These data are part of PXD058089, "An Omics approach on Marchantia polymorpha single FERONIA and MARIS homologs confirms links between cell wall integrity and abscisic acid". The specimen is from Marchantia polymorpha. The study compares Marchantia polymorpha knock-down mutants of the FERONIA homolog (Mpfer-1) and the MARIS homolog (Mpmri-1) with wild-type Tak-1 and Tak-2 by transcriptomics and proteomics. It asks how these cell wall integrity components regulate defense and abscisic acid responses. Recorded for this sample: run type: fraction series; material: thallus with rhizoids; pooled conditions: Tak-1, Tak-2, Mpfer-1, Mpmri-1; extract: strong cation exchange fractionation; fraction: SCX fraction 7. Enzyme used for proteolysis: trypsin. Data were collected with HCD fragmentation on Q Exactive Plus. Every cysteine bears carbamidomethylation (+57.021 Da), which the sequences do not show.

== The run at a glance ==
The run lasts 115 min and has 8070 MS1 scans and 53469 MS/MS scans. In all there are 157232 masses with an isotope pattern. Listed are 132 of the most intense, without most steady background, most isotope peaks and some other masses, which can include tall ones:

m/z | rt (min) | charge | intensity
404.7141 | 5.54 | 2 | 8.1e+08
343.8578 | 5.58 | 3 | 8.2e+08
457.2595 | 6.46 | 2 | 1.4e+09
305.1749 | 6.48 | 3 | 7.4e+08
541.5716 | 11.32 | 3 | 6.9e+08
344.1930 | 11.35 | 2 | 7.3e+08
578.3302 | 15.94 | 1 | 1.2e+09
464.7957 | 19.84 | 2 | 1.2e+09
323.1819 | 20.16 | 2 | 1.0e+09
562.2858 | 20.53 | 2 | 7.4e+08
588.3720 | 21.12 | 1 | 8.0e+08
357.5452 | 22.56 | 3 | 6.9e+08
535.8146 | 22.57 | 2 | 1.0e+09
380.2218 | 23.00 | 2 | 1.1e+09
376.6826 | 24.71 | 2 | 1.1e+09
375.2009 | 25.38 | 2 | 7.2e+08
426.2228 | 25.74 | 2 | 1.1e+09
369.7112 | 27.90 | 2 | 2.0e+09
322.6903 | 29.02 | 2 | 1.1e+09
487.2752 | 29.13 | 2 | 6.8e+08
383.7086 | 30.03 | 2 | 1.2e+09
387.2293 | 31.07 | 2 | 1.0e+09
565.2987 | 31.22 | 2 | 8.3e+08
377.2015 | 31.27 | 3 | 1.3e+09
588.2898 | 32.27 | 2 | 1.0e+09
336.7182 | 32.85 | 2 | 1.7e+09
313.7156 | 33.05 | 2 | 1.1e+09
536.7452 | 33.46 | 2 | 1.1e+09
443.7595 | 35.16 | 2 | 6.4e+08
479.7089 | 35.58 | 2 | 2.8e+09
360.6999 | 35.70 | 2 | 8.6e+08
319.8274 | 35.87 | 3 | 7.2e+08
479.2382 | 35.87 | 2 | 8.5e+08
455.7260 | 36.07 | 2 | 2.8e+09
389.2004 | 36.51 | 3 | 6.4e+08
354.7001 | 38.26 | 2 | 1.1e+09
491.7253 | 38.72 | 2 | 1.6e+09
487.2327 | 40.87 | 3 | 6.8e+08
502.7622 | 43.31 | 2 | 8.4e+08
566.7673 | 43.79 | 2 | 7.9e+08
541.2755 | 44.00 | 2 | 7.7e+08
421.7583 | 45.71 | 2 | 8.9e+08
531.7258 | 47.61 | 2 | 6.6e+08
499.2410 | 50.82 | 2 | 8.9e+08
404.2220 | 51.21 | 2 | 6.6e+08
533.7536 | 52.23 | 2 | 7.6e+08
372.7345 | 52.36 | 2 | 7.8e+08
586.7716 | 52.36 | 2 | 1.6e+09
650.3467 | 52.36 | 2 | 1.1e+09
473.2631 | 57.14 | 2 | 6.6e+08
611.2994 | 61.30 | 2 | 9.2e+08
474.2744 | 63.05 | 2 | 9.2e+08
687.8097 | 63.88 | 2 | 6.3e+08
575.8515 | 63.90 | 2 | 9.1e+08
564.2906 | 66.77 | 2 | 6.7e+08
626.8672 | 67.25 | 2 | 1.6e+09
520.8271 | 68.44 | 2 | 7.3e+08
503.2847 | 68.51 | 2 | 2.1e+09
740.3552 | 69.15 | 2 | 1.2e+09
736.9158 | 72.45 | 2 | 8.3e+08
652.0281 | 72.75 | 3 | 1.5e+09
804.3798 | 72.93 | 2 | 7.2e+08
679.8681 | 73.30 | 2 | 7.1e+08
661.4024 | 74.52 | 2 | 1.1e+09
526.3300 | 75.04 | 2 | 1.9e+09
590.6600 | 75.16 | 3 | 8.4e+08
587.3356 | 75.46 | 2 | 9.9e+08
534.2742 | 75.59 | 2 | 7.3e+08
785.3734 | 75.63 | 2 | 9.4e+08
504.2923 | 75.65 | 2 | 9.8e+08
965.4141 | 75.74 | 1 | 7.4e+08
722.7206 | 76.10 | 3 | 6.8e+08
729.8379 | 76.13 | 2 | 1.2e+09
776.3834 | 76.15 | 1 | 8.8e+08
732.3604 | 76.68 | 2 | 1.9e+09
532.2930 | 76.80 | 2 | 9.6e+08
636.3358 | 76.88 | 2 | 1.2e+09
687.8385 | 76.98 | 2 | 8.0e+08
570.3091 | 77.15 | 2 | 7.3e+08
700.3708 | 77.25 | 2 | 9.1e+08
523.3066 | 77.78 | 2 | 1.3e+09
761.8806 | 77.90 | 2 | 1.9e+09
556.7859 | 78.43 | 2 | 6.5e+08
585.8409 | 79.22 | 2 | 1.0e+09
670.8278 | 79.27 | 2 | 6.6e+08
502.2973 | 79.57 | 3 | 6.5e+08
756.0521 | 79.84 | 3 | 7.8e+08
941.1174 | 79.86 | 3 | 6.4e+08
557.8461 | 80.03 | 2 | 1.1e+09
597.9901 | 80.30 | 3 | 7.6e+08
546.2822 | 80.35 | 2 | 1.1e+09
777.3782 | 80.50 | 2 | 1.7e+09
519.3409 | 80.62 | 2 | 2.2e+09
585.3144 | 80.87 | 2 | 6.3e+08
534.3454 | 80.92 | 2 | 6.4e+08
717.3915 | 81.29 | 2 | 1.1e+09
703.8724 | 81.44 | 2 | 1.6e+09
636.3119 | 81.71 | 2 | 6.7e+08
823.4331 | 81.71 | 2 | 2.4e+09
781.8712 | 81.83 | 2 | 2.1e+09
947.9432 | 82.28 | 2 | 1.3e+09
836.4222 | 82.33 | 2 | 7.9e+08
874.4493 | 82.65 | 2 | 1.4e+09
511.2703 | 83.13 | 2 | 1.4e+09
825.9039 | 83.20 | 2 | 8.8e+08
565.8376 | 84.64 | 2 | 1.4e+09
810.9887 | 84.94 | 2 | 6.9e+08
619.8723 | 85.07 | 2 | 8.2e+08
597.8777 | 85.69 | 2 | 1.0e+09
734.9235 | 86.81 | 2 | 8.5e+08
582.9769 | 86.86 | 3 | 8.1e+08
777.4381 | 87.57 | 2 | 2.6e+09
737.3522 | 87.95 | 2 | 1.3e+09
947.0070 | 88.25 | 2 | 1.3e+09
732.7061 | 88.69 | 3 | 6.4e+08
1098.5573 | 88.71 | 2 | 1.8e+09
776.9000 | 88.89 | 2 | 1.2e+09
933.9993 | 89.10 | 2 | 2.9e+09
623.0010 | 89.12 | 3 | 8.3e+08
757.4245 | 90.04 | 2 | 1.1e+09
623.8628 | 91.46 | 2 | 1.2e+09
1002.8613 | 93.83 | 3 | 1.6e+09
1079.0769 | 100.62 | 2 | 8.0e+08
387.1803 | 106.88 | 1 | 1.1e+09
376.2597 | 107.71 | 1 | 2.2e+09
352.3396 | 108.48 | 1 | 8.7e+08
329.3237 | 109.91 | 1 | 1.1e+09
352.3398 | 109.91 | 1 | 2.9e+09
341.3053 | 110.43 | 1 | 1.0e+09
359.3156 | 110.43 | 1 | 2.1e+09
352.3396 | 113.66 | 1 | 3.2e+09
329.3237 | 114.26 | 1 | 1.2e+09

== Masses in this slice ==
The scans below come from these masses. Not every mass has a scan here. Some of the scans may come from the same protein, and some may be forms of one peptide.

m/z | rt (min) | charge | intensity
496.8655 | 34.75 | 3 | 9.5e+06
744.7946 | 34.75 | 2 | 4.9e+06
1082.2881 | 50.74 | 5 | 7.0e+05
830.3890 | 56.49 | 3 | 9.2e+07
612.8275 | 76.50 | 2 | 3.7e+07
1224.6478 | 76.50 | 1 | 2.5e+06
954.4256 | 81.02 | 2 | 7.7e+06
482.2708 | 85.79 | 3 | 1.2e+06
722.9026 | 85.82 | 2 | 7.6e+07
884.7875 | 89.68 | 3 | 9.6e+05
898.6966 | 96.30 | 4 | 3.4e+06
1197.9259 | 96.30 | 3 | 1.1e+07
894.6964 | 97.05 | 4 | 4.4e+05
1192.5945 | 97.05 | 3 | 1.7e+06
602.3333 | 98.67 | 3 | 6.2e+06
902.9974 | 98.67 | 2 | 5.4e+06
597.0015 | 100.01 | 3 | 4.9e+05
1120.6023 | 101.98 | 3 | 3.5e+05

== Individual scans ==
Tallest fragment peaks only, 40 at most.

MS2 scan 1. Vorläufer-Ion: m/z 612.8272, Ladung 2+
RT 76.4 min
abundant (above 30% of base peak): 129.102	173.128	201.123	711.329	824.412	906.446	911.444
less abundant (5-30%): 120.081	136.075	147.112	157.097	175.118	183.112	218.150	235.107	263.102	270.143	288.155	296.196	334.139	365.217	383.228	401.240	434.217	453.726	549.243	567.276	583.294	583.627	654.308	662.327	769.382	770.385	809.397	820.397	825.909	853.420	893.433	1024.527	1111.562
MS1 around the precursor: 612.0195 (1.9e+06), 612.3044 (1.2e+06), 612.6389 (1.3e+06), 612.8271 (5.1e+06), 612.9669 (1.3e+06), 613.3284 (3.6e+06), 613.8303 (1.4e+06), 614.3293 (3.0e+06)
Interpreted peaks: 147.112 y1 +K; 218.150 y2 +A; 365.217 y3 +F; 567.276 y5 +SD; 654.308 y6 +S; 711.329 y7 +G; 824.412 y8 +L; 911.444 y9 +S; 1024.527 y10 +I; 1111.562 y11 +S; 201.123 b2 +LS; 401.240 b4 +IS; 129.102 y1-H2O; 893.433 y9-H2O; 183.112 b2-H2O; 296.196 b3-H2O; 383.228 b4-H2O; 173.128 a2; 235.107 internal-DF-CO; 263.102 internal-DF; 270.143 internal-SIS-H2O; 288.155 internal-SIS; 334.139 internal-DFA; 120.081 imm. F
Plausible peptides:
#1 LSISLGSSDFAK (confidence 99%)
Source protein: SOUL heme-binding protein (Mp_7g05220, A0AAF6BWC2)

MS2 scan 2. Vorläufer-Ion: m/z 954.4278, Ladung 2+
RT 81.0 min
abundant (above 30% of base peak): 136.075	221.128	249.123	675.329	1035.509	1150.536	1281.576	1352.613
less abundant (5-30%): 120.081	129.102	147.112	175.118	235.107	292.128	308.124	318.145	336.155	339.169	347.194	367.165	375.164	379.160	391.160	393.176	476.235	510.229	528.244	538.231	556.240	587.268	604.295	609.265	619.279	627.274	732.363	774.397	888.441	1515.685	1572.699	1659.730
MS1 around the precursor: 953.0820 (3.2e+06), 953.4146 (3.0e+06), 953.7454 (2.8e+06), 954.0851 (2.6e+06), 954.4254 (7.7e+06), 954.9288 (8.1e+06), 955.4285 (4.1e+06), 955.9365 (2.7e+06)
Interpreted peaks: 147.112 y1 +K; 347.194 y3 +AE; 476.235 y4 +E; 604.295 y5 +Q; 675.329 y6 +A; 774.397 y7 +V; 888.441 y8 +N; 1035.509 y9 +F; 1150.536 y10 +D; 1281.576 y11 +M; 1352.613 y12 +A; 1515.685 y13 +Y; 1572.699 y14 +G; 1659.730 y15 +S; 249.123 b2 +TF; 336.155 b3 +S; 393.176 b4 +G; 556.240 b5 +Y; 627.274 b6 +A; 129.102 y1-H2O; 587.268 y5-NH3; 318.145 b3-H2O; 375.164 b4-H2O; 538.231 b5-H2O; 609.265 b6-H2O; 221.128 a2; 528.244 a5; 235.107 internal-FS; 292.128 internal-FSG; 308.124 internal-SGY; 379.160 internal-SGYA; 120.081 imm. F; 136.075 imm. Y
Plausible peptides:
#1 TFSGYAMDFNVAQEAEK (confidence 99%)
Source protein: SOUL heme-binding protein (Mp_7g05220, A0AAF6BWC2)

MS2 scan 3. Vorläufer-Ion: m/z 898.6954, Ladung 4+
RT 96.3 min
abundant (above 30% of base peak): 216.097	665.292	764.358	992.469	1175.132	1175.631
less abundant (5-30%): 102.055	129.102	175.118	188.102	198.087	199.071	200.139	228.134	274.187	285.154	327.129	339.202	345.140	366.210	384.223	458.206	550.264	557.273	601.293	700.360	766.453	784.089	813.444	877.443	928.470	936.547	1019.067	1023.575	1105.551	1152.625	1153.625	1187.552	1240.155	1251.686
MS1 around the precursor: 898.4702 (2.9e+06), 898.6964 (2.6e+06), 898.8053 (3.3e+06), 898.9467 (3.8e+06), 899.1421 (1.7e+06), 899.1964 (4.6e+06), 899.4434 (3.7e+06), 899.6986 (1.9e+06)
Interpreted peaks: 175.118 y1 +R; 274.187 y2 +V; 550.264 y4 +M(+15.99)E; 665.292 y5 +D; 764.358 y6 +V; 877.443 y7 +L; 992.469 y8 +D; 1105.551 y9 +L; 228.134 b2 +QV; 285.154 b3 +G; 384.223 b4 +V; 1187.552 b21(2+); 601.293 y5-CH4SO; 700.360 y6-CH4SO; 813.444 y7-CH4SO; 928.470 y8-CH4SO; 366.210 b4-H2O; 200.139 a2; 458.206 internal-VPNM(+15.99); 557.273 internal-PNM(+15.99)VV; 102.055 imm. E
Plausible peptides:
#1 QVGVPNM(+15.99)VVFLNKEDQVDDTELLDLVDM(+15.99)EVR (confidence 90%)
Source protein: Elongation factor Tu (AXG93_1052s1180, A0A176VVX8)

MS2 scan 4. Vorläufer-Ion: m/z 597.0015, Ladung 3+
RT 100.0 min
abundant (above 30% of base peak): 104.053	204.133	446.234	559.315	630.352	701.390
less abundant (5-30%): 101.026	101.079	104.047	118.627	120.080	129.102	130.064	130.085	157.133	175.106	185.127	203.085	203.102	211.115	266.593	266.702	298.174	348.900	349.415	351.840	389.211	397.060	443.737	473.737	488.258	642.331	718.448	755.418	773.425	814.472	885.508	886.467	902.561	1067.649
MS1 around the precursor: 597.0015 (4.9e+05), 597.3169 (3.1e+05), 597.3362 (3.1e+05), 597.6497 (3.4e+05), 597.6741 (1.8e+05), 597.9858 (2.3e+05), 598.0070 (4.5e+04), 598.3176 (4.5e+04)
Interpreted peaks: 204.133 y2 +GK; 389.211 y5 +GGA; 446.234 y6 +G; 630.352 y8 +AI; 701.390 y9 +A; 814.472 y10 +L; 885.508 y11 +A; 203.102 b2 +TT; 773.425 b8; 129.102 y1-H2O; 130.085 y1-NH3; 298.174 b3-H2O; 755.418 b8-H2O; 886.467 b9-H2O; 175.106 a2; 157.133 internal-AL-CO; 185.127 internal-AL; 203.085 internal-MA; 104.053 imm. M
Plausible peptides:
#1 TTLTAALTMALAAIGGGAGK (confidence 99%)
Source protein: Elongation factor Tu (AXG93_1052s1180, A0A176VVX8)

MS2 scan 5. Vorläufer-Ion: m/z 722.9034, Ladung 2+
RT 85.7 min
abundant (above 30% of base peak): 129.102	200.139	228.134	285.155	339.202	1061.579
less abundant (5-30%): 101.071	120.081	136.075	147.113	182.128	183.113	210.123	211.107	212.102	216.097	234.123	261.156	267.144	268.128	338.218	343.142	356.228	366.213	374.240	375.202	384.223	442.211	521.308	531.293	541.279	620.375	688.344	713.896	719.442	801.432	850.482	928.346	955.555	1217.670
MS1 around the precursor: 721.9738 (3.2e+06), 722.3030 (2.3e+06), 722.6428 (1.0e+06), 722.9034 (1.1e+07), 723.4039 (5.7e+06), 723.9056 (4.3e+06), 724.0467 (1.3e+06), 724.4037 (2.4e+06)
Compared with scan 3, this peptide measures about 2146.96 Da lighter. Shared peaks include scan 3's b2, b3 and b4.
Interpreted peaks: 147.113 y1 +K; 261.156 y2 +N; 374.240 y3 +L; 521.308 y4 +F; 620.375 y5 +V; 719.442 y6 +V; 850.482 y7 +M; 1061.579 y9 +PN; 531.293 y9(2+); 1217.670 y11 +GV; 228.134 b2 +QV; 285.155 b3 +G; 384.223 b4 +V; 129.102 y1-H2O; 356.228 y3-H2O; 210.123 b2-H2O; 211.107 b2-NH3; 267.144 b3-H2O; 268.128 b3-NH3; 366.213 b4-H2O; 101.071 a1; 200.139 a2; 713.896 precursor-H2O(2+); 212.102 internal-PN; 343.142 internal-PNM; 375.202 internal-FLN; 442.211 internal-VPNM; 541.279 internal-PNMVV; 688.344 internal-PNMVVF; 120.081 imm. F
Plausible peptides:
#1 QVGVPNMVVFLNK (confidence 99%)
Source protein: Elongation factor Tu (AXG93_1052s1180, A0A176VVX8)

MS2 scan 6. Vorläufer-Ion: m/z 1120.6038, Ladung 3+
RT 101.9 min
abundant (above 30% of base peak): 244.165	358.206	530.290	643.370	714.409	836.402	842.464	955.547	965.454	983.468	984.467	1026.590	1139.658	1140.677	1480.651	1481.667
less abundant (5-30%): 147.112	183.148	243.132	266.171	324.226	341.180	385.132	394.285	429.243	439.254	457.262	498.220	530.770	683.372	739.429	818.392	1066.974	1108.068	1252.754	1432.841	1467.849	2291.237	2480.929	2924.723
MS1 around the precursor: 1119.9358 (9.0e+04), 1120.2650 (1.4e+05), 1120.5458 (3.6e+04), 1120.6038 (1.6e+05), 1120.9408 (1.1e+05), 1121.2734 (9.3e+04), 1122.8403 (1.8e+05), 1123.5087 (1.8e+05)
Interpreted peaks: 147.112 y1 +K; 244.165 y2 +P; 358.206 y3 +N; 429.243 y4 +A; 530.290 y5 +T; 643.370 y6 +L; 714.409 y7 +A; 842.464 y8 +Q; 955.547 y9 +L; 1026.590 y10 +A; 1139.658 y11 +L; 1252.754 y12 +L; 1467.849 y15 +GSA; 243.132 b2 +EL; 457.262 b4 +LT; 836.402 b7 +SYE; 983.468 b8 +F; 341.180 y3-NH3; 439.254 b4-H2O; 818.392 b7-H2O; 965.454 b8-H2O; 324.226 internal-IPI; 385.132 internal-PGDD; 984.467 b8 isotope
Plausible peptides:
#1 ELLTSYEFPGDDIPIISGSALLALQALTANPK selected as M+2 (confidence 99%)
Source protein: Elongation factor Tu (AXG93_1052s1180, A0A176VVX8)

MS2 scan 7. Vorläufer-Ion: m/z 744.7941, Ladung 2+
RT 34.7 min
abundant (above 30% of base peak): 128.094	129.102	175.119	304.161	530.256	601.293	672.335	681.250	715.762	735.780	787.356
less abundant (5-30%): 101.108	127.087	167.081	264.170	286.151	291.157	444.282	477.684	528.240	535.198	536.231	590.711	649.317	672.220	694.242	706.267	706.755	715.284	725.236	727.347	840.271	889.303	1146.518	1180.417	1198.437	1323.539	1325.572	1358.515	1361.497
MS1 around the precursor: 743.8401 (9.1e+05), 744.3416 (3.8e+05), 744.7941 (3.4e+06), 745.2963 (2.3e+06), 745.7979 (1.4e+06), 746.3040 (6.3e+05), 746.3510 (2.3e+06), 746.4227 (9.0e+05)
Interpreted peaks: 175.119 y1 +R; 304.161 y2 +E; 530.256 y4 +PE; 601.293 y5 +A; 672.335 y6 +A; 840.271 y7 +D(+52.91); 536.231 b4; 649.317 b5 +I; 286.151 y2-H2O; 101.108 a1; 264.170 a2; 735.780 precursor-H2O(2+)
Plausible peptides:
#1 KYEDIDAAPEER, carrying an iron(III) ion in place of three protons (+52.911 Da) at an undetermined site (confidence 90%)
Source protein: Elongation factor Tu (AXG93_1052s1180, A0A176VVX8)

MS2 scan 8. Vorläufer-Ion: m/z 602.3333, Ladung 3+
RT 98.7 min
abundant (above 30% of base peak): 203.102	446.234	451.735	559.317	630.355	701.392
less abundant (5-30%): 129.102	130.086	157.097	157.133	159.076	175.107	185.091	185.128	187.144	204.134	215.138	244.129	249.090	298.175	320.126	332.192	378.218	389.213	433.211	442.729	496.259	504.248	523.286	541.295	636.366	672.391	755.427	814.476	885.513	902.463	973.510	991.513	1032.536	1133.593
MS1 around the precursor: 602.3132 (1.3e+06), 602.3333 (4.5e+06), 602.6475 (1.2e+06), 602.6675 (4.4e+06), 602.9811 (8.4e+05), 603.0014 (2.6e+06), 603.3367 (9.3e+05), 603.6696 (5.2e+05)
Compared with scan 4, the neutral mass is about 16.00 Da heavier. Recurring here: scan 4's b2, y2, y5, y6, y8, y9, y10 and y11.
Interpreted peaks: 204.134 y2 +GK; 332.192 y4 +GA; 389.213 y5 +G; 446.234 y6 +G; 630.355 y8 +AI; 701.392 y9 +A; 814.476 y10 +L; 885.513 y11 +A; 1133.593 y13 +TM(+15.99); 203.102 b2 +TT; 672.391 b7; 991.513 b10 +TM(+15.99)A; 129.102 y1-H2O; 130.086 y1-NH3; 185.091 b2-H2O; 298.175 b3-H2O; 541.295 b6-H2O; 755.427 b8-H2O; 902.463 b9-H2O; 175.107 a2; 157.133 internal-AL-CO; 185.128 internal-AL; 187.144 internal-TL-CO; 215.138 internal-TL; 244.129 internal-TAA; 249.090 internal-TM(+15.99); 320.126 internal-TM(+15.99)A; 433.211 internal-ALTM(+15.99)
Plausible peptides:
#1 TTLTAALTM(+15.99)ALAAIGGGAGK (confidence 99%)
Source protein: Elongation factor Tu (AXG93_1052s1180, A0A176VVX8)

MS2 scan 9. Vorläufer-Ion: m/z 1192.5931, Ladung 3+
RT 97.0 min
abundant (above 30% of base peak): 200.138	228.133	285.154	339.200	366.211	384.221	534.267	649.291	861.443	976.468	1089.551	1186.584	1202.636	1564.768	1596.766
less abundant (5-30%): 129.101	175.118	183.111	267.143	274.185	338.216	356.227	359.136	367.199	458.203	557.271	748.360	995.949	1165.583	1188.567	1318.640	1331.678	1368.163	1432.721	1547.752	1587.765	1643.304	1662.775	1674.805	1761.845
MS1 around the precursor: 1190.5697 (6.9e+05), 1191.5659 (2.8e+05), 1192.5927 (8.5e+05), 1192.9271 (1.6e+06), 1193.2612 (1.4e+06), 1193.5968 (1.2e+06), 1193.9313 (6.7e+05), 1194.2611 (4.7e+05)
Relative to scan 3, the neutral mass is about 16.00 Da lighter. The peaks in common include that scan's b2, b3, b4, y1 and y2. Shifted by that mass: that scan's y4 to 534.267, y5 to 649.291, y6 to 748.360, y7 to 861.443, y8 to 976.468.
Interpreted peaks: 175.118 y1 +R; 274.185 y2 +V; 534.267 y4 +ME; 649.291 y5 +D; 748.360 y6 +V; 861.443 y7 +L; 976.468 y8 +D; 1089.551 y9 +L; 1202.636 y10 +L; 1331.678 y11 +E; 1432.721 y12 +T; 1547.752 y13 +D; 1662.775 y14 +D; 1761.845 y15 +V; 1188.567 y20(2+); 1318.640 y22(2+) +FL; 1368.163 y23(2+) +V; 1596.766 y27(2+); 1674.805 y29(2+) +GV; 228.133 b2 +QV; 285.154 b3 +G; 384.221 b4 +V; 1564.768 y27-CH4SO(2+); 1587.765 y27-H2O(2+); 267.143 b3-H2O; 366.211 b4-H2O; 367.199 b4-NH3; 200.138 a2; 356.227 a4; 1186.584 precursor-H2O(3+); 359.136 internal-PNM(+15.99); 458.203 internal-VPNM(+15.99); 557.271 internal-PNM(+15.99)VV
Plausible peptides:
#1 QVGVPNM(+15.99)VVFLNKEDQVDDTELLDLVDMEVR (confidence 99%)
Source protein: Elongation factor Tu (AXG93_1052s1180, A0A176VVX8)

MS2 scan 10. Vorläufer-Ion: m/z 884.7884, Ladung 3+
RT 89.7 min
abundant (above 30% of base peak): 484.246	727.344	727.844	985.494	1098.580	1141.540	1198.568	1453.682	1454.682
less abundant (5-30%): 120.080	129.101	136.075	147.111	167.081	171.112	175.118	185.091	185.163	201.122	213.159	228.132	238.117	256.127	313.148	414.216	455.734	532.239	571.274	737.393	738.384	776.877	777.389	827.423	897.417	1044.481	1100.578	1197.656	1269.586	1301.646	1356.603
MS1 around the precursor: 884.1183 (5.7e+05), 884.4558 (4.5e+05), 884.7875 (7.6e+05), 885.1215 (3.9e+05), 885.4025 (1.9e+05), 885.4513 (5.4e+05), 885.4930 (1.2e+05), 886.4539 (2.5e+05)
Interpreted peaks: 175.118 y1 +R; 737.393 y7; 897.417 y8 +C; 1044.481 y9 +F; 1141.540 y10 +P; 571.274 y10(2+); 1198.568 y11 +G; 1269.586 y12 +A; 1453.682 y14 +PS; 727.344 y14(2+); 776.877 y15(2+) +V; 532.239 b5; 827.423 b8 +PVV; 985.494 b10 +TG; 1098.580 b11 +I; 1197.656 b12 +V; 167.081 internal-SP-H2O; 171.112 internal-GI; 185.091 internal-SP; 185.163 internal-IV-CO; 201.122 internal-VT; 213.159 internal-IV; 238.117 internal-PSA-H2O; 256.127 internal-PSA; 313.148 internal-PSAG; 120.080 imm. F; 727.844 y14(2+) isotope; 1454.682 y14 isotope
Plausible peptides:
#1 VPM(+15.99)TSPVVTGIVPSAGPFCSSAFAVR selected as M+2 (confidence 85%)
Source protein: SOUL heme-binding protein (Mp_7g05220, A0AAF6BWC2)

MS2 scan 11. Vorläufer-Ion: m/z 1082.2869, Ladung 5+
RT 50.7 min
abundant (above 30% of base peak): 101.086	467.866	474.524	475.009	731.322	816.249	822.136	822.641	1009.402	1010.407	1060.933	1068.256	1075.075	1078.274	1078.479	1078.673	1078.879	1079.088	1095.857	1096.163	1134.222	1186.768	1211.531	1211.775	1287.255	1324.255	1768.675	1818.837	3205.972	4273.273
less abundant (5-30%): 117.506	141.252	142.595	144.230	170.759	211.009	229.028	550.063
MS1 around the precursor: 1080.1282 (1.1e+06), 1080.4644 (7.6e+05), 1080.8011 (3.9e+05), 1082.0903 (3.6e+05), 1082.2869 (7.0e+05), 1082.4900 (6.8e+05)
Interpreted peaks: -
Plausible peptides: no confident match

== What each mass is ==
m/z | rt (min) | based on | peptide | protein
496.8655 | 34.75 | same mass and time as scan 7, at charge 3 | KYEDIDAAPEER and an iron(III) ion in place of three protons (+52.911 Da), position not fixed by the fragments | Elongation factor Tu (A0A176VVX8)
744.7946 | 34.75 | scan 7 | KYEDIDAAPEER with an iron(III) ion in place of three protons (+52.911 Da); the site is not settled | Elongation factor Tu (A0A176VVX8)
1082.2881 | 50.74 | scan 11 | unknown | -
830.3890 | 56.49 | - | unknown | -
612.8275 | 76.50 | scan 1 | LSISLGSSDFAK | SOUL heme-binding protein (A0AAF6BWC2)
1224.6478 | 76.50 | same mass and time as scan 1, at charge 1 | LSISLGSSDFAK | SOUL heme-binding protein (A0AAF6BWC2)
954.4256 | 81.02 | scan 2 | TFSGYAMDFNVAQEAEK | SOUL heme-binding protein (A0AAF6BWC2)
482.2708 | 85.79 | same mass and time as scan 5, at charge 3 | QVGVPNMVVFLNK | Elongation factor Tu (A0A176VVX8)
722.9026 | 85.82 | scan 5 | QVGVPNMVVFLNK | Elongation factor Tu (A0A176VVX8)
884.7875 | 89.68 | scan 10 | VPM(+15.99)TSPVVTGIVPSAGPFCSSAFAVR selected as M+2 | SOUL heme-binding protein (A0AAF6BWC2)
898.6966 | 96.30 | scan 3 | QVGVPNM(+15.99)VVFLNKEDQVDDTELLDLVDM(+15.99)EVR | Elongation factor Tu (A0A176VVX8)
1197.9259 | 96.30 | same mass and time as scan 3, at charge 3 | QVGVPNM(+15.99)VVFLNKEDQVDDTELLDLVDM(+15.99)EVR | Elongation factor Tu (A0A176VVX8)
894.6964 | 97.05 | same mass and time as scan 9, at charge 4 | QVGVPNM(+15.99)VVFLNKEDQVDDTELLDLVDMEVR | Elongation factor Tu (A0A176VVX8)
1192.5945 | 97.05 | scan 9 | QVGVPNM(+15.99)VVFLNKEDQVDDTELLDLVDMEVR | Elongation factor Tu (A0A176VVX8)
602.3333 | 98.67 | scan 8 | TTLTAALTM(+15.99)ALAAIGGGAGK | Elongation factor Tu (A0A176VVX8)
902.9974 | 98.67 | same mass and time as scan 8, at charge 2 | TTLTAALTM(+15.99)ALAAIGGGAGK | Elongation factor Tu (A0A176VVX8)
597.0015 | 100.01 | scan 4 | TTLTAALTMALAAIGGGAGK | Elongation factor Tu (A0A176VVX8)
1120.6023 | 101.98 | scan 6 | ELLTSYEFPGDDIPIISGSALLALQALTANPK selected as M+2 | Elongation factor Tu (A0A176VVX8)

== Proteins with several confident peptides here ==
- Scans 1, 2 and 10: 3 peptides of SOUL heme-binding protein (Mp_7g05220, A0AAF6BWC2). These scans cover residues 91-116 and 150-178 of its 224 residues.
- Scans 3, 4, 5, 6, 7, 8 and 9: 5 peptides of Elongation factor Tu (AXG93_1052s1180, A0A176VVX8). These scans cover residues 138-169 and 237-299 of its 521 residues.